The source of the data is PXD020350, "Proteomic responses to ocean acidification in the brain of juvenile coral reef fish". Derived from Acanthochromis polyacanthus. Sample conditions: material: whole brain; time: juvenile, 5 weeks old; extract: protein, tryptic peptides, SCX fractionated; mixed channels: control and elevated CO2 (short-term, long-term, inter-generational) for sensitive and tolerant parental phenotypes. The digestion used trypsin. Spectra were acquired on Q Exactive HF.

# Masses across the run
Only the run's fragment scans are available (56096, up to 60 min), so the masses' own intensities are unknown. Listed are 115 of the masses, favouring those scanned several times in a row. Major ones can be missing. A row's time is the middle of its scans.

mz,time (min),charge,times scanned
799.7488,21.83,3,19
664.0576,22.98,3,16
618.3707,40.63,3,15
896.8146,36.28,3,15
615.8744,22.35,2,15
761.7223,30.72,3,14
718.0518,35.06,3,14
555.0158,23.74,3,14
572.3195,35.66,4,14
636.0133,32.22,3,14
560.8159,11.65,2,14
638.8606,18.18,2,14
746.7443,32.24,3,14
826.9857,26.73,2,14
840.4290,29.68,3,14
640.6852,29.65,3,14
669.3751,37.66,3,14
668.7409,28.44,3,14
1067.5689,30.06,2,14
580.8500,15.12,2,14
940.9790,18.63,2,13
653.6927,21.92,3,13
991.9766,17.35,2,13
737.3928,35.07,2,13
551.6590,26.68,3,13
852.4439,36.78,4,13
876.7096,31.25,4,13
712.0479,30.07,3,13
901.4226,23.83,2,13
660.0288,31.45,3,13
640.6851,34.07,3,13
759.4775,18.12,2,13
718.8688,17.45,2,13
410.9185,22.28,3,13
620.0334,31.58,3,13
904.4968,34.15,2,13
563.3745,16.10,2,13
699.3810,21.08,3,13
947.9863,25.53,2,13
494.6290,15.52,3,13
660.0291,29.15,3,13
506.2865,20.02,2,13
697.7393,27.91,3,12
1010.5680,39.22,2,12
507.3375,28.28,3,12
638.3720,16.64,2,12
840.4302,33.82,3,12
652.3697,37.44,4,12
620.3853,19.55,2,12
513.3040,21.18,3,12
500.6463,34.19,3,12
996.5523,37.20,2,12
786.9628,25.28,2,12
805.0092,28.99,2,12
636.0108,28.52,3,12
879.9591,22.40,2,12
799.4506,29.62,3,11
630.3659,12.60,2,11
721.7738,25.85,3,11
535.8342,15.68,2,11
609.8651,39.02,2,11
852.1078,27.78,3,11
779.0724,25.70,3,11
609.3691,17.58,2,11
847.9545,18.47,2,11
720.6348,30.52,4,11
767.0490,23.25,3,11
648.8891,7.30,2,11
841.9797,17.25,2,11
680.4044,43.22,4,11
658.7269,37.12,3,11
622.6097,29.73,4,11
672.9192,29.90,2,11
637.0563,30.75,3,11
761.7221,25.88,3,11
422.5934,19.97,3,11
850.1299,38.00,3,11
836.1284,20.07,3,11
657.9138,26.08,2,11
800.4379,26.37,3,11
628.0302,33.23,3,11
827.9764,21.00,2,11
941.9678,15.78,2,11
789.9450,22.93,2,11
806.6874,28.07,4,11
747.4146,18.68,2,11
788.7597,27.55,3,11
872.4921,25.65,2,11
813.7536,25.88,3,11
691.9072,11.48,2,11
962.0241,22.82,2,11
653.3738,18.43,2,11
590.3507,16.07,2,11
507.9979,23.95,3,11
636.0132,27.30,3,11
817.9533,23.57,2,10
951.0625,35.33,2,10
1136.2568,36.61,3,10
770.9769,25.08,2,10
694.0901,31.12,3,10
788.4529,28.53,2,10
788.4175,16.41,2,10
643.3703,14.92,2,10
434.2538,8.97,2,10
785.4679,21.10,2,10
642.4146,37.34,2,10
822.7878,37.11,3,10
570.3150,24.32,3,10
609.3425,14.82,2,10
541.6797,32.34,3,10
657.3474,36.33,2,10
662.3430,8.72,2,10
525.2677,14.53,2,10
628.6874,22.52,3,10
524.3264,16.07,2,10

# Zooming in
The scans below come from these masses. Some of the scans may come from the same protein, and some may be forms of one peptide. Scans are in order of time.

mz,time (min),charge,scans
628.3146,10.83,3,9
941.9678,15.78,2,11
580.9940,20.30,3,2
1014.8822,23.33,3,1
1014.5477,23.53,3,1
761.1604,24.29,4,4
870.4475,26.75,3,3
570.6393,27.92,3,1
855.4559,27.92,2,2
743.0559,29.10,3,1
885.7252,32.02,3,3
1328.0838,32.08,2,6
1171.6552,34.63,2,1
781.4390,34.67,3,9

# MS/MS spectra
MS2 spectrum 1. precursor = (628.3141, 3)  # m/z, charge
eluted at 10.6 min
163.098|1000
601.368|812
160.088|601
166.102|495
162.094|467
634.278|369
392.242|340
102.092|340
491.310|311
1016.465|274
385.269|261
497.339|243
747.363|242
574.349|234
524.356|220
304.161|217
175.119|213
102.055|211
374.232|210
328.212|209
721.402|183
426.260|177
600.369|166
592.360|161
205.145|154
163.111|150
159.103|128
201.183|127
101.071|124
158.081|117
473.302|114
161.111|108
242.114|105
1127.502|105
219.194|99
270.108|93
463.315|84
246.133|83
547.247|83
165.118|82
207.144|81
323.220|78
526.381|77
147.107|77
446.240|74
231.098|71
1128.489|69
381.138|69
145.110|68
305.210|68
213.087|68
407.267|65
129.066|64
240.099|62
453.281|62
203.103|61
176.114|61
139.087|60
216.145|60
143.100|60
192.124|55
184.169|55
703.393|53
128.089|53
Annotated peaks: y1 +R (175.119), y2 +E (304.161), y4 +NE (547.247), y5 +S (634.278), y6 +L (747.363), b1 +[iTRAQ8plex]-S (392.242), b2 +V (491.310), b3 +T (592.360), b4 +E (721.402), y9-H2O (1016.465), b2-H2O (473.302), b3-H2O (574.349), b4-H2O (703.393), a2 (463.315), imm Q (101.071), imm E (102.055), whole tag (305.210)
Peptide: [iTRAQ8plex]-SVTEQGTELSNEER
Reliability: firm
Also possible: nothing close
From: a variant or close relative of Tyrosine 3-monooxygenase/tryptophan 5-monooxygenase activation protein beta (A0A3Q1EX48)

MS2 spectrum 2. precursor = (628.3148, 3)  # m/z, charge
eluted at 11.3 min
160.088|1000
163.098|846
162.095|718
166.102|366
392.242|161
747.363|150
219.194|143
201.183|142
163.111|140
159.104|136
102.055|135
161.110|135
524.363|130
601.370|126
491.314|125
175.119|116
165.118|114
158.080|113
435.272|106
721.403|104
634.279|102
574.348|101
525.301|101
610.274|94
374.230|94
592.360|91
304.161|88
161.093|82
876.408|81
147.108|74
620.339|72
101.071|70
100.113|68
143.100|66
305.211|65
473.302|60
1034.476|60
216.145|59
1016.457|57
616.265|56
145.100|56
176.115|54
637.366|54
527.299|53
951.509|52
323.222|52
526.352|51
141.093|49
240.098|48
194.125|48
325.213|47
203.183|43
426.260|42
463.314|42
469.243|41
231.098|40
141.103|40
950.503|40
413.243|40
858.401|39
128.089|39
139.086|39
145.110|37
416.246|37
The same precursor as scan 1. Recurring here: that scan's b1, b2, b3, b4, y1, y2, y5 and y6.
Annotated peaks: y1 +R (175.119), y2 +E (304.161), y5 +SNE (634.279), y6 +L (747.363), y7 +E (876.408), y9 +GT (1034.476), b1 +[iTRAQ8plex]-S (392.242), b2 +V (491.314), b3 +T (592.360), b4 +E (721.403), y5-H2O (616.265), y7-H2O (858.401), y9-H2O (1016.457), b2-H2O (473.302), b3-H2O (574.348), a2 (463.314), imm Q (101.071), imm E (102.055), whole tag (305.211)
Peptide: [iTRAQ8plex]-SVTEQGTELSNEER
Reliability: firm
Also possible: nothing close
From: a variant or close relative of Tyrosine 3-monooxygenase/tryptophan 5-monooxygenase activation protein beta (A0A3Q1EX48)

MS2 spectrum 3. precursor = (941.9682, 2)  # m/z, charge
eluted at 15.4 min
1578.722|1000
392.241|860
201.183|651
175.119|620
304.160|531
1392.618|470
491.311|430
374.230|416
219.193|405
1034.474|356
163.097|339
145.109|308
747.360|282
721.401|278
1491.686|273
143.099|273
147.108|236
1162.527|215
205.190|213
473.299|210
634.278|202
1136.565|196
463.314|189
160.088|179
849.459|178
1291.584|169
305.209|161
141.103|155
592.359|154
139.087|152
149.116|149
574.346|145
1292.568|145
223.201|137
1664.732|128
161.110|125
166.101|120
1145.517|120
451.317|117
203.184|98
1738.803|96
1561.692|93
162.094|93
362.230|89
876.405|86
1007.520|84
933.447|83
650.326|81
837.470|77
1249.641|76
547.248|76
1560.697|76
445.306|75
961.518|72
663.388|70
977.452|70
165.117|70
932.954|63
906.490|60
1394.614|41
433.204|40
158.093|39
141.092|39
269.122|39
The same neutral mass as scan 2, at another charge, but 4 min later. The peaks in common include scan 2's b3, b4, y1, y2, y5, y6, y7 and y9.
Annotated peaks: y1 +R (175.119), y2 +E (304.160), y3 +E (433.204), y4 +N (547.248), y5 +S (634.278), y6 +L (747.360), y7 +E (876.405), y8 +T (977.452), y9 +G (1034.474), y10 +Q (1162.527), y11 +E (1291.584), y12 +T (1392.618), y13 +V (1491.686), b1 +[iTRAQ8plex]-S (392.241), b2 +V (491.311), b3 +T (592.359), b4 +E (721.401), b5 +Q (849.459), b6 +G (906.490), b7 +T (1007.520), b8 +E (1136.565), b9 +L (1249.641), y1-NH3 (158.093), y10-NH3 (1145.517), b2-H2O (473.299), b3-H2O (574.346), a2 (463.314), precursor-H2O^2+ (932.954), precursor-NH3^2+ (933.447), whole tag (305.209)
Peptide: [iTRAQ8plex]-SVTEQGTELSNEER
Reliability: firm
Also possible: nothing close
From: a variant or close relative of Tyrosine 3-monooxygenase/tryptophan 5-monooxygenase activation protein beta (A0A3Q1EX48)

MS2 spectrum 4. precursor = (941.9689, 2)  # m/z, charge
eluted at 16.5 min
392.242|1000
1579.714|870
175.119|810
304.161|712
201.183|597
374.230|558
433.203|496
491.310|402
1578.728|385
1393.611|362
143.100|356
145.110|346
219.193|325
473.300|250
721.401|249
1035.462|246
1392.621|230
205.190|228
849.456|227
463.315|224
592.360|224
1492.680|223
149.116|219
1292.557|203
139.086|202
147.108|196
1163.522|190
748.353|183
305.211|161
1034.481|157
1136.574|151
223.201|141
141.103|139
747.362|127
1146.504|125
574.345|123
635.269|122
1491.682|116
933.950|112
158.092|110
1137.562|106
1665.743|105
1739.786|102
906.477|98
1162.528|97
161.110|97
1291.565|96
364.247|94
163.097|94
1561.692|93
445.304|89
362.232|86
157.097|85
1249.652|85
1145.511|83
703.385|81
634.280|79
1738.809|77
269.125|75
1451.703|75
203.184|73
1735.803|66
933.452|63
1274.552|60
The same neutral mass as scan 2, in a different charge state, but 5 min later. The peaks in common include that scan's b2, b3, b4, y1, y2, y5, y6 and y9.
Annotated peaks: y1 +R (175.119), y2 +E (304.161), y3 +E (433.203), y5 +SN (634.280), y6 +L (747.362), y9 +GTE (1034.481), y10 +Q (1162.528), y11 +E (1291.565), y12 +T (1392.621), y13 +V (1491.682), b1 +[iTRAQ8plex]-S (392.242), b2 +V (491.310), b3 +T (592.360), b4 +E (721.401), b5 +Q (849.456), b6 +G (906.477), b8 +TE (1136.574), b9 +L (1249.652), y1-NH3 (158.092), y10-NH3 (1145.511), y11-NH3 (1274.552), b2-H2O (473.300), b3-H2O (574.345), b4-H2O (703.385), a1 (364.247), a2 (463.315), precursor-NH3^2+ (933.452), whole tag (305.211), precursor-NH3^2+ 13C (933.950)
Peptide: [iTRAQ8plex]-SVTEQGTELSNEER
Reliability: firm
Also possible: nothing close
From: a variant or close relative of Tyrosine 3-monooxygenase/tryptophan 5-monooxygenase activation protein beta (A0A3Q1EX48)

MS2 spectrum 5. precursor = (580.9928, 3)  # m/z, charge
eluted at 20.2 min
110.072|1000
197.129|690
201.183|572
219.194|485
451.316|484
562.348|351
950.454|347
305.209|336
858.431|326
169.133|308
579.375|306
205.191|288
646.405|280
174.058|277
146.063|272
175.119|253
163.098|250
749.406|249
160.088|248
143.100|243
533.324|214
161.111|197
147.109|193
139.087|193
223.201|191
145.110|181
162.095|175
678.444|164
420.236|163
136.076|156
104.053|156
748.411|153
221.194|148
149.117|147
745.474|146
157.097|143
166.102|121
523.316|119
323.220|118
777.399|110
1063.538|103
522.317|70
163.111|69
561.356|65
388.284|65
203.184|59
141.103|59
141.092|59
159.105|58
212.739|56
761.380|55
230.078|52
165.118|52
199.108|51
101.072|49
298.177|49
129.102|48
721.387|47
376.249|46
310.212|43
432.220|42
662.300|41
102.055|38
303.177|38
Annotated peaks: y1 +K[iTRAQ8plex] (451.316), y2 +Q (579.375), y3 +V (678.444), y8^3+ (523.316), b1 +[Acetyl]-M (174.058), b3 +DK[iTRAQ8plex] (721.387), b5 +ND (950.454), b6 +L (1063.538), y2-NH3 (562.348), a1 (146.063), internal DK[iTRAQ8plex]ND (777.399), imm Q (101.072), imm M (104.053)
Peptide: [Acetyl]-MDK[iTRAQ8plex]NDLVQK[iTRAQ8plex]
Reliability: good
Also possible: nothing close
From: a variant or close relative of Tyrosine 3-monooxygenase/tryptophan 5-monooxygenase activation protein beta (A0A3Q1EX48)
Further peaks fit a co-eluting peptide: [iTRAQ8plex]-DLLVHPVTEEGAR/3 at m/z 580.66, with y1 (175.119), y3 (303.177), y4 (432.220), b2 (533.324), b3 (646.405), b4 (745.474), y7 (761.380), y8 (858.431)

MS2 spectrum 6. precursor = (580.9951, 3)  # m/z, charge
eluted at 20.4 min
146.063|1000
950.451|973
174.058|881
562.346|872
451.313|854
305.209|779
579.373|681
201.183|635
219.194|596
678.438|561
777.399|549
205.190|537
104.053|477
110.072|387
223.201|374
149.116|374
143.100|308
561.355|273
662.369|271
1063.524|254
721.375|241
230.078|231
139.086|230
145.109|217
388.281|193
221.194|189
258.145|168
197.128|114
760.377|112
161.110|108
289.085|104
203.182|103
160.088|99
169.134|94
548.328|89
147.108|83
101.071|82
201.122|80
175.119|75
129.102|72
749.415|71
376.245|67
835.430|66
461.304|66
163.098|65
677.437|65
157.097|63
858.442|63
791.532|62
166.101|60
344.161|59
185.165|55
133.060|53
The same precursor as scan 5 and at about the same time. Recurring here: scan 5's b1, b3, b5, b6, y1, y2 and y3.
Annotated peaks: y1 +K[iTRAQ8plex] (451.313), y2 +Q (579.373), y3 +V (678.438), y4 +L (791.532), b1 +[Acetyl]-M (174.058), b2 +D (289.085), b3 +K[iTRAQ8plex] (721.375), b4 +N (835.430), b5 +D (950.451), b6 +L (1063.524), y2-NH3 (562.346), a1 (146.063), internal ND (230.078), internal DK[iTRAQ8plex] (548.328), internal DK[iTRAQ8plex]N (662.369), internal DK[iTRAQ8plex]ND (777.399), imm Q (101.071), imm M (104.053), whole tag (305.209)
Peptide: [Acetyl]-MDK[iTRAQ8plex]NDLVQK[iTRAQ8plex]
Reliability: firm
Also possible: nothing close
From: a variant or close relative of Tyrosine 3-monooxygenase/tryptophan 5-monooxygenase activation protein beta (A0A3Q1EX48)

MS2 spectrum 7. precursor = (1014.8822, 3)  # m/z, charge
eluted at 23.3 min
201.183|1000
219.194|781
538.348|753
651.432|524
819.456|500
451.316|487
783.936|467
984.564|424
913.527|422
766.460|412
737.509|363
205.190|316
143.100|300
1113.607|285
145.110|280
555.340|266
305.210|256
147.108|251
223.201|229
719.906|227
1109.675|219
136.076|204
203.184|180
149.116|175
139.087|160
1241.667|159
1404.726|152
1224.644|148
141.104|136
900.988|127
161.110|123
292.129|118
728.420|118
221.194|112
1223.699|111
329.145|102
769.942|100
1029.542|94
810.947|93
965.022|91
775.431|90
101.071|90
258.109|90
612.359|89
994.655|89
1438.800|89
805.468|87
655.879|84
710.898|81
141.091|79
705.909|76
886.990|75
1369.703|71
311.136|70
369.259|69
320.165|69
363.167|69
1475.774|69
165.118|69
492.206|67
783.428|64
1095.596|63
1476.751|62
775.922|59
Annotated peaks: y1 +K[iTRAQ8plex] (451.316), y2 +S (538.348), y3 +I (651.432), y4 +D (766.460), y5 +F (913.527), y6 +A (984.564), y7 +E (1113.607), y8 +Q (1241.667), y9 +Y (1404.726), y10 +A (1475.774), b1 +[iTRAQ8plex]-K[iTRAQ8plex] (737.509), b1^2+ (369.259), b4 +GTV (994.655), b5 +D (1109.675), b5^2+ (555.340), b6^2+ +N (612.359), b7^2+ +S (655.879), b8 +Q (1438.800), b8^2+ (719.906), b9^2+ +Q (783.936), b10^2+ +A (819.456), b11^2+ +Y (900.988), b12^2+ +Q (965.022), b13^2+ +E (1029.542), y7-H2O (1095.596), y8-NH3 (1224.644), b8-H2O^2+ (710.898), b9-NH3^2+ (775.431), b10-NH3^2+ (810.947), internal QE (258.109), internal YQ (292.129), internal VDN (329.145), internal QAY (363.167), internal AYQE (492.206), imm Q (101.071), imm Y (136.076), whole tag (305.210)
Peptide: [iTRAQ8plex]-K[iTRAQ8plex]GTVDNSQQAYQEAFDISK[iTRAQ8plex] via the M+1 peak
Reliability: firm
Also possible: nothing close
From: a variant or close relative of Tyrosine 3-monooxygenase/tryptophan 5-monooxygenase activation protein beta (A0A3Q1EX48)

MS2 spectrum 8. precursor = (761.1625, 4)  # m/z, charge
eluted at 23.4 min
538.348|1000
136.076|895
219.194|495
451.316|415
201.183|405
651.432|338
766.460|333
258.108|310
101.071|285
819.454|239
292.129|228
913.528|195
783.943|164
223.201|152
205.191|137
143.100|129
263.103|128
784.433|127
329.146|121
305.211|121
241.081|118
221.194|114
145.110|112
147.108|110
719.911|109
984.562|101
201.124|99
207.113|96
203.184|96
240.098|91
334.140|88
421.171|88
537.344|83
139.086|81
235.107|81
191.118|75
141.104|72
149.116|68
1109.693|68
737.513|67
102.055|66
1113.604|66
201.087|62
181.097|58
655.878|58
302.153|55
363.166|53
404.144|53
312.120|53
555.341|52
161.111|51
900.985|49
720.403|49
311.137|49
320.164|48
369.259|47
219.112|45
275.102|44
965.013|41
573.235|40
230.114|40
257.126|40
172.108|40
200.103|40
Annotated peaks: y1 +K[iTRAQ8plex] (451.316), y2 +S (538.348), y3 +I (651.432), y4 +D (766.460), y5 +F (913.528), y6 +A (984.562), y7 +E (1113.604), b1 +[iTRAQ8plex]-K[iTRAQ8plex] (737.513), b1^2+ (369.259), b5^2+ (555.341), b7^2+ +NS (655.878), b8^2+ +Q (719.911), b9^2+ +Q (783.943), b10^2+ +A (819.454), b11^2+ +Y (900.985), b12^2+ +Q (965.013), internal QA-CO (172.108), internal AF-CO (191.118), internal QA (200.103), internal EA (201.087), internal TV (201.124), internal AY-CO (207.113), internal AF (219.112), internal QE-CO (230.114), internal AY (235.107), internal QE-H2O (240.098), internal QQ (257.126), internal QE (258.108), internal FD (263.103), internal YQ (292.129), internal VDN (329.146), internal AFD (334.140), internal QAY (363.166), internal YQE (421.171), imm Q (101.071), imm E (102.055), imm Y (136.076), whole tag (305.211)
Peptide: [iTRAQ8plex]-K[iTRAQ8plex]GTVDNSQQAYQEAFDISK[iTRAQ8plex]
Reliability: firm
Also possible: nothing close
From: a variant or close relative of Tyrosine 3-monooxygenase/tryptophan 5-monooxygenase activation protein beta (A0A3Q1EX48)

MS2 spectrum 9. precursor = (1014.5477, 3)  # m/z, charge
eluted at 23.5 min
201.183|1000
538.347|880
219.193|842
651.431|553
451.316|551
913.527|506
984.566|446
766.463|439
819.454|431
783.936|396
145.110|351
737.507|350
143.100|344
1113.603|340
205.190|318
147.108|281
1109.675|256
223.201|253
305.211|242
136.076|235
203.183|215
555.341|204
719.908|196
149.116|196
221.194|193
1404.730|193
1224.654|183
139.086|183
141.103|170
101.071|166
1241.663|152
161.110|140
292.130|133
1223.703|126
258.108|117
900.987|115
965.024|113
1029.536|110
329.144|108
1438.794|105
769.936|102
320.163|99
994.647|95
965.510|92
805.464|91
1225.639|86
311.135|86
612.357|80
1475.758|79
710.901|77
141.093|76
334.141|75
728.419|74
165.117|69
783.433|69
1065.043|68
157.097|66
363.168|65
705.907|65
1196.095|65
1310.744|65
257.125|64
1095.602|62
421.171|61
Same neutral mass as scan 8, at another charge and at about the same time. Shared peaks include that scan's b12^2+, y1, y2, y3, y4, y5, y6 and y7.
Annotated peaks: y1 +K[iTRAQ8plex] (451.316), y2 +S (538.347), y3 +I (651.431), y4 +D (766.463), y5 +F (913.527), y6 +A (984.566), y7 +E (1113.603), y8 +Q (1241.663), y9 +Y (1404.730), y10 +A (1475.758), b1 +[iTRAQ8plex]-K[iTRAQ8plex] (737.507), b4 +GTV (994.647), b5 +D (1109.675), b5^2+ (555.341), b6 +N (1223.703), b6^2+ (612.357), b7 +S (1310.744), b8 +Q (1438.794), b8^2+ (719.908), b9^2+ +Q (783.936), b10^2+ +A (819.454), b11^2+ +Y (900.987), b12^2+ +Q (965.024), b13^2+ +E (1029.536), b14^2+ +A (1065.043), b16^2+ +FD (1196.095), y7-H2O (1095.602), y8-NH3 (1224.654), b8-H2O^2+ (710.901), internal QQ (257.125), internal QE (258.108), internal YQ (292.130), internal VDN (329.144), internal AFD (334.141), internal QAY (363.168), internal YQE (421.171), imm Q (101.071), imm Y (136.076), whole tag (305.211)
Peptide: [iTRAQ8plex]-K[iTRAQ8plex]GTVDNSQQAYQEAFDISK[iTRAQ8plex]
Reliability: firm
Also possible: nothing close
From: a variant or close relative of Tyrosine 3-monooxygenase/tryptophan 5-monooxygenase activation protein beta (A0A3Q1EX48)

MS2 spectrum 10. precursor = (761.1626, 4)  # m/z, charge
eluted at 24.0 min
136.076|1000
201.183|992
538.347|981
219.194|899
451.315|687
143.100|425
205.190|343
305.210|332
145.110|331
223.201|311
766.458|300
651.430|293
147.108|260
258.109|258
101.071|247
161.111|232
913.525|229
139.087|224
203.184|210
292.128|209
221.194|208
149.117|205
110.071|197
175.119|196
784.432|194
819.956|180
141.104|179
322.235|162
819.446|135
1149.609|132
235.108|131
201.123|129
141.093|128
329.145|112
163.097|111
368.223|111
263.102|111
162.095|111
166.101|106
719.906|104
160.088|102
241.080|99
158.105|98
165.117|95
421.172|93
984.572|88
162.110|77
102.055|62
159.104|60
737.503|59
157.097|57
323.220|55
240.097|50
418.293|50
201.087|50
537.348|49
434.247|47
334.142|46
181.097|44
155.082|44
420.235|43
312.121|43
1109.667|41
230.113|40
Same neutral mass as scan 9, in a different charge state and at about the same time. Recurring here: scan 9's b8^2+, b10^2+, y1, y2, y3, y4, y5 and y6.
Annotated peaks: y1 +K[iTRAQ8plex] (451.315), y2 +S (538.347), y3 +I (651.430), y4 +D (766.458), y5 +F (913.525), y6 +A (984.572), b1 +[iTRAQ8plex]-K[iTRAQ8plex] (737.503), b5 (1109.667), b8^2+ +NSQ (719.906), b10^2+ +QA (819.446), internal VDN (329.145), internal YQE (421.172), imm Q (101.071), imm E (102.055), imm Y (136.076), whole tag (305.210)
Peptide: [iTRAQ8plex]-K[iTRAQ8plex]GTVDNSQQAYQEAFDISK[iTRAQ8plex]
Reliability: firm
Also possible: nothing close
From: a variant or close relative of Tyrosine 3-monooxygenase/tryptophan 5-monooxygenase activation protein beta (A0A3Q1EX48)

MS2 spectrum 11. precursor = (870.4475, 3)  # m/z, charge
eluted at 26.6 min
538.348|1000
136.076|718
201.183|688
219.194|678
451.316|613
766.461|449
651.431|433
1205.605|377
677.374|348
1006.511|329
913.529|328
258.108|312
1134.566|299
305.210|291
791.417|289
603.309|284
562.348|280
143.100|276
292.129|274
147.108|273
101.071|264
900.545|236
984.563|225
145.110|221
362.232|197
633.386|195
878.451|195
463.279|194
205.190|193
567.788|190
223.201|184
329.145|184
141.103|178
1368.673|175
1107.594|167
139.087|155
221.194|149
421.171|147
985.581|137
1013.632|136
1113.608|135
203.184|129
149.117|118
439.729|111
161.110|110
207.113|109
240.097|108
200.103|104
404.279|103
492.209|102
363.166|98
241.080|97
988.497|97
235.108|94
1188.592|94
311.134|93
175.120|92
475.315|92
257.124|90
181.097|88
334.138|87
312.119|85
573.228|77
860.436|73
Relative to scan 8, the neutral mass is about 432.30 Da lighter. Recurring here: that scan's y1, y2, y3, y4, y5, y6 and y7.
Annotated peaks: y1 +K[iTRAQ8plex] (451.316), y2 +S (538.348), y3 +I (651.431), y4 +D (766.461), y5 +F (913.529), y6 +A (984.563), y7 +E (1113.608), b1 +[iTRAQ8plex]-G (362.232), b2 +T (463.279), b3 +V (562.348), b4 +D (677.374), b5 +N (791.417), b6 +S (878.451), b7 +Q (1006.511), b8 +Q (1134.566), b9 +A (1205.605), b10 +Y (1368.673), b6-H2O (860.436), b7-H2O (988.497), internal QA (200.103), internal AY-CO (207.113), internal AY (235.108), internal QE-H2O (240.097), internal QQ (257.124), internal QE (258.108), internal YQ (292.129), internal VDN (329.145), internal AFD (334.138), internal QAY (363.166), internal YQE (421.171), internal AYQE (492.209), imm Q (101.071), imm Y (136.076), whole tag (305.210)
Peptide: [iTRAQ8plex]-GTVDNSQQAYQEAFDISK[iTRAQ8plex]
Reliability: firm
Also possible: nothing close
From: a variant or close relative of Tyrosine 3-monooxygenase/tryptophan 5-monooxygenase activation protein beta (A0A3Q1EX48)

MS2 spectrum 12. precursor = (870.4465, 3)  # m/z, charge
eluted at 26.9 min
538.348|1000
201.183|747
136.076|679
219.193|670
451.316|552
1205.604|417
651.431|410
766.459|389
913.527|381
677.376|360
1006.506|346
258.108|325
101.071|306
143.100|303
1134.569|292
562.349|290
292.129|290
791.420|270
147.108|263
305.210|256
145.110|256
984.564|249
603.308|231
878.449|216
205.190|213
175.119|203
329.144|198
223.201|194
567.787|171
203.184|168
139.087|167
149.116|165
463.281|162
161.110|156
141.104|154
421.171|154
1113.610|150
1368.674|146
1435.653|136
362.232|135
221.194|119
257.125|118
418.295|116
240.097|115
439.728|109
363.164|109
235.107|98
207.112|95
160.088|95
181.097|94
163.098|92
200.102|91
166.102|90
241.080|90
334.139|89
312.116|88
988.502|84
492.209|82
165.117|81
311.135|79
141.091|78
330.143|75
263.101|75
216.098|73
Same precursor as scan 11 and at about the same time. Shared peaks include that scan's b10, y1, y2, y3, y4, y5, y6 and y7.
Annotated peaks: y1 +K[iTRAQ8plex] (451.316), y2 +S (538.348), y3 +I (651.431), y4 +D (766.459), y5 +F (913.527), y6 +A (984.564), y7 +E (1113.610), b1 +[iTRAQ8plex]-G (362.232), b2 +T (463.281), b3 +V (562.349), b4 +D (677.376), b5 +N (791.420), b6 +S (878.449), b7 +Q (1006.506), b8 +Q (1134.569), b9 +A (1205.604), b10 +Y (1368.674), b7-H2O (988.502), internal QA (200.102), internal AY-CO (207.112), internal SQ (216.098), internal AY (235.107), internal QE-H2O (240.097), internal QQ (257.125), internal QE (258.108), internal FD (263.101), internal YQ (292.129), internal VDN (329.144), internal AFD (334.139), internal QAY (363.164), internal YQE (421.171), internal AYQE (492.209), imm Q (101.071), imm Y (136.076), whole tag (305.210)
Peptide: [iTRAQ8plex]-GTVDNSQQAYQEAFDISK[iTRAQ8plex]
Reliability: firm
Also possible: nothing close
From: a variant or close relative of Tyrosine 3-monooxygenase/tryptophan 5-monooxygenase activation protein beta (A0A3Q1EX48)

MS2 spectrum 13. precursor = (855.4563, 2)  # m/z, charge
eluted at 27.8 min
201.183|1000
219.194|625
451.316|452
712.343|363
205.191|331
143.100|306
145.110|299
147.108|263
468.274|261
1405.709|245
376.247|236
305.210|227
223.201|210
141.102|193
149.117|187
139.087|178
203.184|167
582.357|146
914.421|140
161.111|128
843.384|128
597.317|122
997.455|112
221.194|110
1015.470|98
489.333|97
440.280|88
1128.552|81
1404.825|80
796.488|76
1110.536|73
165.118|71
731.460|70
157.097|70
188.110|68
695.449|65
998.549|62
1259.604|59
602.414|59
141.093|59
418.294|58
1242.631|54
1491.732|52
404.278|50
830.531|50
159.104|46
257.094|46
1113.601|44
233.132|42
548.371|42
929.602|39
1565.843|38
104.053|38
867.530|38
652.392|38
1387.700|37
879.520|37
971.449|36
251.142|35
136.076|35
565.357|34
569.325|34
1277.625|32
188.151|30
Annotated peaks: y1 +K[iTRAQ8plex] (451.316), y2 +M (582.357), y4 +TL (796.488), y5 +A (867.530), y7 +DM (1113.601), y8 +E (1242.631), b1 +[iTRAQ8plex]-Y (468.274), b2 +E (597.317), b3 +D (712.343), b4 +M (843.384), b5 +A (914.421), b6 +T (1015.470), b7 +L (1128.552), b6-H2O (997.455), b7-H2O (1110.536), a1 (440.280), a2 (569.325), imm M (104.053), imm Y (136.076), whole tag (305.210)
Peptide: [iTRAQ8plex]-YEDMATLMK[iTRAQ8plex]
Reliability: firm
Also possible: nothing close
From: a variant or close relative of Tyrosine 3-monooxygenase/tryptophan 5-monooxygenase activation protein beta (A0A3Q1EX48)
Further peaks fit a co-eluting peptide: [iTRAQ8plex]-ALLEVVQSGGK[iTRAQ8plex]/2 at m/z 855.02, with b2 (489.333), y3 (565.357), b3 (602.414), y4 (652.392), b4 (731.460), b5 (830.531), y6 (879.520)

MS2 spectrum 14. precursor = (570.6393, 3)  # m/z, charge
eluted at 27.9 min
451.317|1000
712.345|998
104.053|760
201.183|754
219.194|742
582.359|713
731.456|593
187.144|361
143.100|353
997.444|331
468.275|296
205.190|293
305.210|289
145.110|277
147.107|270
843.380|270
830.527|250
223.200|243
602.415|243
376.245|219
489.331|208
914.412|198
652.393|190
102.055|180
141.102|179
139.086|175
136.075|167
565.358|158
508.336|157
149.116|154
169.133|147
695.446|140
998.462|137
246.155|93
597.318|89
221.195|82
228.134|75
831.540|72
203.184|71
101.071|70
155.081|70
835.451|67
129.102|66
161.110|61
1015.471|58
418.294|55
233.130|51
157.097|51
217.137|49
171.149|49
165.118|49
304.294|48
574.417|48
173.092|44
Same neutral mass as scan 13, at another charge and at about the same time. Shared peaks include scan 13's b1, b2, b3, b4, b5, b6, y1 and y2.
Annotated peaks: y1 +K[iTRAQ8plex] (451.317), y2 +M (582.359), y3 +L (695.446), b1 +[iTRAQ8plex]-Y (468.275), b2 +E (597.318), b3 +D (712.345), b4 +M (843.380), b5 +A (914.412), b6 +T (1015.471), imm E (102.055), imm M (104.053), imm Y (136.075), whole tag (305.210)
Peptide: [iTRAQ8plex]-YEDMATLMK[iTRAQ8plex]
Reliability: firm
Also possible: nothing close
From: a variant or close relative of Tyrosine 3-monooxygenase/tryptophan 5-monooxygenase activation protein beta (A0A3Q1EX48)
Further peaks fit a co-eluting peptide: [iTRAQ8plex]-ALLEVVQSGGK[iTRAQ8plex]/3 at m/z 570.35, with b2 (489.331), y2 (508.336), y3 (565.358), b3 (602.415), y4 (652.393), b4 (731.456), b5 (830.527)

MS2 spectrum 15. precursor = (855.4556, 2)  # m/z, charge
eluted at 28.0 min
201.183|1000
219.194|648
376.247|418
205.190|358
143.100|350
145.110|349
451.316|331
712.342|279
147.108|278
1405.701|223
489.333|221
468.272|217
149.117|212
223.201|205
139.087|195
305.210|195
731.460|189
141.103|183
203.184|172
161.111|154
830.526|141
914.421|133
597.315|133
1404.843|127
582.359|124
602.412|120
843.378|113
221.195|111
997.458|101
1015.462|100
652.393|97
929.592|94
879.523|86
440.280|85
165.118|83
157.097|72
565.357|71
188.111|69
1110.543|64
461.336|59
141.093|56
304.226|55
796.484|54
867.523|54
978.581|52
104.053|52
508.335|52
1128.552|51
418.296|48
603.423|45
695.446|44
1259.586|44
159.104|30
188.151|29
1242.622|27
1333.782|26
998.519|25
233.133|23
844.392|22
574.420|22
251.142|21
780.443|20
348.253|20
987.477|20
Same neutral mass as scan 14, in a different charge state and at about the same time. Shared peaks include scan 14's b2, b3, b4, b5, b6, y1, y2 and y3.
Annotated peaks: y1 +K[iTRAQ8plex] (451.316), y2 +M (582.359), y3 +L (695.446), y4 +T (796.484), y5 +A (867.523), y8 +EDM (1242.622), b1 +[iTRAQ8plex]-Y (468.272), b2 +E (597.315), b3 +D (712.342), b4 +M (843.378), b5 +A (914.421), b6 +T (1015.462), b7 +L (1128.552), b8 +M (1259.586), b6-H2O (997.458), b7-H2O (1110.543), a1 (440.280), a6 (987.477), imm M (104.053), whole tag (305.210)
Peptide: [iTRAQ8plex]-YEDMATLMK[iTRAQ8plex]
Reliability: firm
Also possible: nothing close
From: a variant or close relative of Tyrosine 3-monooxygenase/tryptophan 5-monooxygenase activation protein beta (A0A3Q1EX48)
Further peaks fit a co-eluting peptide: [iTRAQ8plex]-ALLEVVQSGGK[iTRAQ8plex]/2 at m/z 855.02, with b2 (489.333), y2 (508.335), y3 (565.357), b3 (602.412), y4 (652.393), b4 (731.460), y5 (780.443), b5 (830.526), b6 (929.592), y7 (978.581)

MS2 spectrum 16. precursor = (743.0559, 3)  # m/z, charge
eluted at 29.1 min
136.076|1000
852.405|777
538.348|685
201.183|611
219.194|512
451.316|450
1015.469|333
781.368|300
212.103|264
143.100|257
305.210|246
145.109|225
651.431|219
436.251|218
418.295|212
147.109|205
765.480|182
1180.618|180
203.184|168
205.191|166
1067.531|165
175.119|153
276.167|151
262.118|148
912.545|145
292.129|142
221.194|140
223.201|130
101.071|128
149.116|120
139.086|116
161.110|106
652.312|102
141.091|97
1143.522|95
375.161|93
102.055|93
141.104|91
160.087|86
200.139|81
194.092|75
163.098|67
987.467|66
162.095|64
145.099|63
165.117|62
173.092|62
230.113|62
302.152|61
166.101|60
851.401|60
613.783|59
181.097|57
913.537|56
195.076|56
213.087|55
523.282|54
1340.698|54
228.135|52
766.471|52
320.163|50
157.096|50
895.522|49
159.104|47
Annotated peaks: y1 +K[iTRAQ8plex] (451.316), y2 +S (538.348), y3 +L (651.431), y4 +N (765.480), y5 +F (912.545), b1 +[iTRAQ8plex]-M (436.251), b2 +S (523.282), b4 +EE (781.368), b5 +A (852.405), b6 +Y (1015.469), b7 +Q (1143.522), y5-NH3 (895.522), a6 (987.467), internal TA (173.092), internal NL-CO (200.139), internal QT-H2O (212.103), internal NL (228.135), internal QT (230.113), internal FN (262.118), internal YQ (292.129), imm Q (101.071), imm E (102.055), imm Y (136.076), whole tag (305.210)
Peptide: [iTRAQ8plex]-MSEEAYQTAFNLSK[iTRAQ8plex]
Reliability: firm
Also possible: nothing close
From: a variant or close relative of Tyrosine 3-monooxygenase/tryptophan 5-monooxygenase activation protein beta (A0A3Q1EX48)

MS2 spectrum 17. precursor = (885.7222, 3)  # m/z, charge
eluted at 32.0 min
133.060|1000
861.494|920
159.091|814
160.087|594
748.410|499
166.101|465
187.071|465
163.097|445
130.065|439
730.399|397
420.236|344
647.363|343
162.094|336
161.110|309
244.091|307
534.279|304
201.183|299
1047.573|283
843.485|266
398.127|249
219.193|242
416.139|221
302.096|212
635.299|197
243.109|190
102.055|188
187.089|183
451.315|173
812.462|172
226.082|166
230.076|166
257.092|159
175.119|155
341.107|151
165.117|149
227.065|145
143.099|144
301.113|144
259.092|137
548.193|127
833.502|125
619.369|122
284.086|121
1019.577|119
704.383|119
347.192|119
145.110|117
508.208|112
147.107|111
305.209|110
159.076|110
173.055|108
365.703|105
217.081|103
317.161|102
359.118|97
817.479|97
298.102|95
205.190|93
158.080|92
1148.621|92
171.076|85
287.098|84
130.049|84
Annotated peaks: y1 +N (133.060), y6 (548.193), b1 +[iTRAQ8plex]-D (420.236), b2 +N (534.279), b3 +L (647.363), b4 +T (748.410), b5 +L (861.494), b6 +W (1047.573), b7 +T (1148.621), y2-H2O (244.091), y3-H2O (301.113), y3-NH3 (302.096), y4-H2O (416.139), b4-H2O (730.399), b5-H2O (843.485), a3 (619.369), a5 (833.502), a6 (1019.577), internal AD-CO (159.076), internal GD (173.055), internal AD (187.071), internal SE (217.081), internal GGD (230.076), internal NQ (243.109), internal GGDG (287.098), internal EGGD (359.118), imm E (102.055), imm W (159.091), whole tag (305.209)
Peptide: [iTRAQ8plex]-DNLTLWTSENQADEGEGGDGEN
Reliability: good
Also possible: nothing close
From: a variant or close relative of Tyrosine 3-monooxygenase/tryptophan 5-monooxygenase activation protein beta (A0A3Q1EX48)

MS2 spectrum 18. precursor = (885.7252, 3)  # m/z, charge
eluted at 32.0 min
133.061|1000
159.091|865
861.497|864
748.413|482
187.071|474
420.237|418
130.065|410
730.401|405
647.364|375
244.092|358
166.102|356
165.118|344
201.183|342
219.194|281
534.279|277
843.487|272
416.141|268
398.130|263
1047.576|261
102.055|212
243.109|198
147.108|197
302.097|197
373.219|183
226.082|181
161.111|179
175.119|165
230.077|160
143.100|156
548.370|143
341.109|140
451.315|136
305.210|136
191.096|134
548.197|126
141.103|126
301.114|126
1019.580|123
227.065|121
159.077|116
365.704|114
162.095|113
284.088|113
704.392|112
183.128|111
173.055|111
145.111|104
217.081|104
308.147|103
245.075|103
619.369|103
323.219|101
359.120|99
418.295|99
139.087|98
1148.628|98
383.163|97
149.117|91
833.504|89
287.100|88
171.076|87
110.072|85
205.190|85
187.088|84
The same precursor as scan 17 and at about the same time. Recurring here: that scan's b2, b3, b4, b5, b6, b7, y1 and y6.
Annotated peaks: y1 +N (133.061), y6 (548.197), b1 +[iTRAQ8plex]-D (420.237), b2 +N (534.279), b3 +L (647.364), b4 +T (748.413), b5 +L (861.497), b6 +W (1047.576), b7 +T (1148.628), y2-H2O (244.092), y2-NH3 (245.075), y3-H2O (301.114), y3-NH3 (302.097), y4-H2O (416.141), b4-H2O (730.401), b5-H2O (843.487), a3 (619.369), a5 (833.504), a6 (1019.580), internal AD-CO (159.077), internal GD (173.055), internal AD (187.071), internal SE (217.081), internal GGD (230.077), internal NQ (243.109), internal GGDG (287.100), internal EGGD (359.120), imm E (102.055), imm W (159.091), whole tag (305.210)
Peptide: [iTRAQ8plex]-DNLTLWTSENQADEGEGGDGEN
Reliability: good
Also possible: nothing close
From: a variant or close relative of Tyrosine 3-monooxygenase/tryptophan 5-monooxygenase activation protein beta (A0A3Q1EX48)

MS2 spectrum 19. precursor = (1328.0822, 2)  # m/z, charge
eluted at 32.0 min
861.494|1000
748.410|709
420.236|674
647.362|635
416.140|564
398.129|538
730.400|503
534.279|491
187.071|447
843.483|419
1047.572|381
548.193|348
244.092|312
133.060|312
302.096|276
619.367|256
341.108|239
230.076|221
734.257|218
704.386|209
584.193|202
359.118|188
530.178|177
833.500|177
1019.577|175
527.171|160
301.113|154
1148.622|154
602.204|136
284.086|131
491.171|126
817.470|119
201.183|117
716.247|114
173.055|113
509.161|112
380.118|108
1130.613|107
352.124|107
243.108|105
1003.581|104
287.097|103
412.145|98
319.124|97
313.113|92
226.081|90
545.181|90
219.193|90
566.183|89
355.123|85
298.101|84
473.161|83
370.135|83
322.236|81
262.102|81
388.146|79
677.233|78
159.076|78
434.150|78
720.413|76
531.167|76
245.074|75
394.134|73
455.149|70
Same neutral mass as scan 18, in a different charge state and at about the same time. Recurring here: scan 18's b2, b3, b4, b5, b6, b7, y1 and y6.
Annotated peaks: y1 +N (133.060), y2 +E (262.102), y3 +G (319.124), y4 +D (434.150), y5 +G (491.171), y6 +G (548.193), y7 +E (677.233), y8 +G (734.257), b1 +[iTRAQ8plex]-D (420.236), b2 +N (534.279), b3 +L (647.362), b4 +T (748.410), b5 +L (861.494), b6 +W (1047.572), b7 +T (1148.622), y2-H2O (244.092), y2-NH3 (245.074), y3-H2O (301.113), y3-NH3 (302.096), y4-H2O (416.140), y5-H2O (473.161), y6-H2O (530.178), y6-NH3 (531.167), y8-H2O (716.247), b4-H2O (730.400), b5-H2O (843.483), b7-H2O (1130.613), a3 (619.367), a4 (720.413), a5 (833.500), a6 (1019.577), internal AD-CO (159.076), internal GD (173.055), internal AD (187.071), internal GGD (230.076), internal NQ (243.108), internal GGDG (287.097), internal EGGD (359.118)
Peptide: [iTRAQ8plex]-DNLTLWTSENQADEGEGGDGEN
Reliability: firm
Also possible: nothing close
From: a variant or close relative of Tyrosine 3-monooxygenase/tryptophan 5-monooxygenase activation protein beta (A0A3Q1EX48)

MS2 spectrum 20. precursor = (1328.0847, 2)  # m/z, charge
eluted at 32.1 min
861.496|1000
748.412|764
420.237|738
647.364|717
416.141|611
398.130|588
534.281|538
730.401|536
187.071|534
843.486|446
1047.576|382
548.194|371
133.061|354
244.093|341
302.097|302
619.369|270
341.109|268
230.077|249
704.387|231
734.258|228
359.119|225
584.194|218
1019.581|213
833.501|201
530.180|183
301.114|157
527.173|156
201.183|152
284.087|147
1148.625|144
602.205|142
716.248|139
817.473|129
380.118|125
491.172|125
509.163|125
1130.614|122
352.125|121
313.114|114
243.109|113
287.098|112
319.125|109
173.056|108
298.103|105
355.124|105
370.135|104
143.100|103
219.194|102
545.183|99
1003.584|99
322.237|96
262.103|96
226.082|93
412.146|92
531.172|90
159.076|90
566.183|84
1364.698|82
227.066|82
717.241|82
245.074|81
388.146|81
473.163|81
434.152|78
Same neutral mass as scan 18, in a different charge state and at about the same time. The peaks in common include scan 18's b2, b3, b4, b5, b6, b7, y1 and y6.
Annotated peaks: y1 +N (133.061), y2 +E (262.103), y3 +G (319.125), y4 +D (434.152), y5 +G (491.172), y6 +G (548.194), y8 +GE (734.258), b1 +[iTRAQ8plex]-D (420.237), b2 +N (534.281), b3 +L (647.364), b4 +T (748.412), b5 +L (861.496), b6 +W (1047.576), b7 +T (1148.625), b9 +SE (1364.698), y2-H2O (244.093), y2-NH3 (245.074), y3-H2O (301.114), y3-NH3 (302.097), y4-H2O (416.141), y5-H2O (473.163), y6-H2O (530.180), y6-NH3 (531.172), y8-H2O (716.248), b4-H2O (730.401), b5-H2O (843.486), b7-H2O (1130.614), a3 (619.369), a5 (833.501), a6 (1019.581), internal AD-CO (159.076), internal GD (173.056), internal AD (187.071), internal GGD (230.077), internal NQ (243.109), internal GGDG (287.098), internal EGGD (359.119)
Peptide: [iTRAQ8plex]-DNLTLWTSENQADEGEGGDGEN
Reliability: firm
Also possible: nothing close
From: a variant or close relative of Tyrosine 3-monooxygenase/tryptophan 5-monooxygenase activation protein beta (A0A3Q1EX48)

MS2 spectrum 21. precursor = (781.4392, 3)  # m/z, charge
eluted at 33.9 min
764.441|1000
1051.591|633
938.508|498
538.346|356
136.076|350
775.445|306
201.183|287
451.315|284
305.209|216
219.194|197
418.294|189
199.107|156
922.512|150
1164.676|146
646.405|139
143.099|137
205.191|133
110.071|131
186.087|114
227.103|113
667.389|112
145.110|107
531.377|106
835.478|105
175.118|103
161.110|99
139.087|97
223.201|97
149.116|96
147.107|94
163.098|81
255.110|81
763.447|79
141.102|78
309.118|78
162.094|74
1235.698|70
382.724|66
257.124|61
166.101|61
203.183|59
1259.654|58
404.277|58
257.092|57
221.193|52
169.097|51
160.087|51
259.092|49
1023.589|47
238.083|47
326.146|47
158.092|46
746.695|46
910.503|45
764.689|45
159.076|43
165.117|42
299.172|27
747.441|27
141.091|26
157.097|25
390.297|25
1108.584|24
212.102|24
Annotated peaks: y1 +K[iTRAQ8plex] (451.315), y2 +S (538.346), y3 +E (667.389), y4 +P (764.441), y4^2+ (382.724), y5 +A (835.478), y6 +S (922.512), b1 +[iTRAQ8plex]-L (418.294), b2 +L (531.377), b3 +D (646.405), b4 +E (775.445), b5 +Y (938.508), b6 +L (1051.591), b7 +I (1164.676), a1 (390.297), internal AP-CO (141.102), internal AN-CO (158.092), internal AS (159.076), internal AP (169.097), internal AN (186.087), internal PE-CO (199.107), internal PE (227.103), internal ANA (257.124), internal IAN (299.172), imm Y (136.076), whole tag (305.209)
Peptide: [iTRAQ8plex]-LLDEYLIANASAPESK[iTRAQ8plex]
Reliability: firm
Also possible: nothing close
From: a variant or close relative of Tyrosine 3-monooxygenase/tryptophan 5-monooxygenase activation protein beta (A0A3Q1EX48)

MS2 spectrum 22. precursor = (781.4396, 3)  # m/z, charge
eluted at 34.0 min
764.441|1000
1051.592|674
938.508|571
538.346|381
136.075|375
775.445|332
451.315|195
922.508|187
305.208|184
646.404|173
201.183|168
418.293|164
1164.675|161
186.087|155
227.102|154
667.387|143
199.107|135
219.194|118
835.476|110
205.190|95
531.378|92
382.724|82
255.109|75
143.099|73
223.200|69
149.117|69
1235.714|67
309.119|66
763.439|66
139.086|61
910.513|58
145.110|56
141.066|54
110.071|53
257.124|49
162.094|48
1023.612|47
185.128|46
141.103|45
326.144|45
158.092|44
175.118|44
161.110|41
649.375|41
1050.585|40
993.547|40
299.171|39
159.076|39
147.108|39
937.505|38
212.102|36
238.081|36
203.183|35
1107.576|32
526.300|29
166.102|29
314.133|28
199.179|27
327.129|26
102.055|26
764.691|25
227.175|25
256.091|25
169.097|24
The same precursor as scan 21 and at about the same time. The peaks in common include that scan's b7, y1, y2, y3, y4, y4^2+, y5 and y6.
Annotated peaks: y1 +K[iTRAQ8plex] (451.315), y2 +S (538.346), y3 +E (667.387), y4 +P (764.441), y4^2+ (382.724), y5 +A (835.476), y6 +S (922.508), y7 +A (993.547), b1 +[iTRAQ8plex]-L (418.293), b2 +L (531.378), b3 +D (646.404), b4 +E (775.445), b5 +Y (938.508), b6 +L (1051.592), b7 +I (1164.675), b8 +A (1235.714), y3-H2O (649.375), a5 (910.513), internal AS-H2O (141.066), internal AP-CO (141.103), internal AN-CO (158.092), internal AS (159.076), internal AP (169.097), internal IA (185.128), internal AN (186.087), internal PE-CO (199.107), internal LI-CO (199.179), internal PE (227.102), internal LI (227.175), internal ANA (257.124), internal IAN (299.171), internal PES (314.133), imm E (102.055), imm Y (136.075), whole tag (305.208)
Peptide: [iTRAQ8plex]-LLDEYLIANASAPESK[iTRAQ8plex]
Reliability: firm
Also possible: nothing close
From: a variant or close relative of Tyrosine 3-monooxygenase/tryptophan 5-monooxygenase activation protein beta (A0A3Q1EX48)

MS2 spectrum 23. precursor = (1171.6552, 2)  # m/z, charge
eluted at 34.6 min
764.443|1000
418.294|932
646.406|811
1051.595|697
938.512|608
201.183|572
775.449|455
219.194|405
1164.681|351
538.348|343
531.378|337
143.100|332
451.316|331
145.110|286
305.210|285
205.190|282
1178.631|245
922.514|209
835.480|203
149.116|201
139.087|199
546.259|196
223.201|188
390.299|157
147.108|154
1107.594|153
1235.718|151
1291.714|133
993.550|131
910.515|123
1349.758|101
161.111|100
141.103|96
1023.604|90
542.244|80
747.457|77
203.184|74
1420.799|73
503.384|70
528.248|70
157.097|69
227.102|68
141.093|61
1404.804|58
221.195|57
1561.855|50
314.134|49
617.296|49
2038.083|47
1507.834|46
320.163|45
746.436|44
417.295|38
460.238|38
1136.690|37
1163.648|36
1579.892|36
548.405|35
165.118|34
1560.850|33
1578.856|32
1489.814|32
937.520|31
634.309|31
Same neutral mass as scan 21, at another charge. Recurring here: that scan's b5, b6, b7, y1, y2, y4, y5 and y6.
Annotated peaks: y1 +K[iTRAQ8plex] (451.316), y2 +S (538.348), y4 +PE (764.443), y5 +A (835.480), y6 +S (922.514), y7 +A (993.550), y8 +N (1107.594), y9 +A (1178.631), y10 +I (1291.714), y11 +L (1404.804), b1 +[iTRAQ8plex]-L (418.294), b2 +L (531.378), b3 +D (646.406), b4 +E (775.449), b5 +Y (938.512), b6 +L (1051.595), b7 +I (1164.681), b8 +A (1235.718), b9 +N (1349.758), b10 +A (1420.799), b11 +S (1507.834), b12 +A (1578.856), y4-H2O (746.436), b11-H2O (1489.814), b12-H2O (1560.850), a1 (390.299), a2 (503.384), a4 (747.457), a5 (910.515), a6 (1023.604), a7 (1136.690), internal PE (227.102), internal PES (314.134), whole tag (305.210), b12-H2O 13C (1561.855)
Peptide: [iTRAQ8plex]-LLDEYLIANASAPESK[iTRAQ8plex]
Reliability: firm
Also possible: nothing close
From: a variant or close relative of Tyrosine 3-monooxygenase/tryptophan 5-monooxygenase activation protein beta (A0A3Q1EX48)

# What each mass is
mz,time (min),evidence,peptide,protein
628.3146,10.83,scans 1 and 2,[iTRAQ8plex]-SVTEQGTELSNEER,a variant or close relative of Tyrosine 3-monooxygenase/tryptophan 5-monooxygenase activation protein beta (A0A3Q1EX48)
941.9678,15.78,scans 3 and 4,[iTRAQ8plex]-SVTEQGTELSNEER,a variant or close relative of Tyrosine 3-monooxygenase/tryptophan 5-monooxygenase activation protein beta (A0A3Q1EX48)
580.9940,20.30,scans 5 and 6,[Acetyl]-MDK[iTRAQ8plex]NDLVQK[iTRAQ8plex],a variant or close relative of Tyrosine 3-monooxygenase/tryptophan 5-monooxygenase activation protein beta (A0A3Q1EX48)
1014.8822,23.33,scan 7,[iTRAQ8plex]-K[iTRAQ8plex]GTVDNSQQAYQEAFDISK[iTRAQ8plex] via the M+1 peak,a variant or close relative of Tyrosine 3-monooxygenase/tryptophan 5-monooxygenase activation protein beta (A0A3Q1EX48)
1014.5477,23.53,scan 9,[iTRAQ8plex]-K[iTRAQ8plex]GTVDNSQQAYQEAFDISK[iTRAQ8plex],a variant or close relative of Tyrosine 3-monooxygenase/tryptophan 5-monooxygenase activation protein beta (A0A3Q1EX48)
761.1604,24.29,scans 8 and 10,[iTRAQ8plex]-K[iTRAQ8plex]GTVDNSQQAYQEAFDISK[iTRAQ8plex],a variant or close relative of Tyrosine 3-monooxygenase/tryptophan 5-monooxygenase activation protein beta (A0A3Q1EX48)
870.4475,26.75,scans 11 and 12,[iTRAQ8plex]-GTVDNSQQAYQEAFDISK[iTRAQ8plex],a variant or close relative of Tyrosine 3-monooxygenase/tryptophan 5-monooxygenase activation protein beta (A0A3Q1EX48)
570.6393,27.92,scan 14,[iTRAQ8plex]-YEDMATLMK[iTRAQ8plex],a variant or close relative of Tyrosine 3-monooxygenase/tryptophan 5-monooxygenase activation protein beta (A0A3Q1EX48)
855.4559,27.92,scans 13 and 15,[iTRAQ8plex]-YEDMATLMK[iTRAQ8plex],a variant or close relative of Tyrosine 3-monooxygenase/tryptophan 5-monooxygenase activation protein beta (A0A3Q1EX48)
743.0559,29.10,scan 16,[iTRAQ8plex]-MSEEAYQTAFNLSK[iTRAQ8plex],a variant or close relative of Tyrosine 3-monooxygenase/tryptophan 5-monooxygenase activation protein beta (A0A3Q1EX48)
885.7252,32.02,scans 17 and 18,[iTRAQ8plex]-DNLTLWTSENQADEGEGGDGEN,a variant or close relative of Tyrosine 3-monooxygenase/tryptophan 5-monooxygenase activation protein beta (A0A3Q1EX48)
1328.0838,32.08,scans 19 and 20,[iTRAQ8plex]-DNLTLWTSENQADEGEGGDGEN,a variant or close relative of Tyrosine 3-monooxygenase/tryptophan 5-monooxygenase activation protein beta (A0A3Q1EX48)
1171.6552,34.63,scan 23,[iTRAQ8plex]-LLDEYLIANASAPESK[iTRAQ8plex],a variant or close relative of Tyrosine 3-monooxygenase/tryptophan 5-monooxygenase activation protein beta (A0A3Q1EX48)
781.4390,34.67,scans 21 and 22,[iTRAQ8plex]-LLDEYLIANASAPESK[iTRAQ8plex],a variant or close relative of Tyrosine 3-monooxygenase/tryptophan 5-monooxygenase activation protein beta (A0A3Q1EX48)

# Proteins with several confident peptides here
- Scans 1, 2, 3, 4, 5, 6, 7, 8, 9, 10, 11, 12, 13, 14, 15, 16, 17, 18, 19, 20, 21, 22 and 23: 8 peptides of Tyrosine 3-monooxygenase/tryptophan 5-monooxygenase activation protein beta (A0A3Q1EX48) or of its close relatives.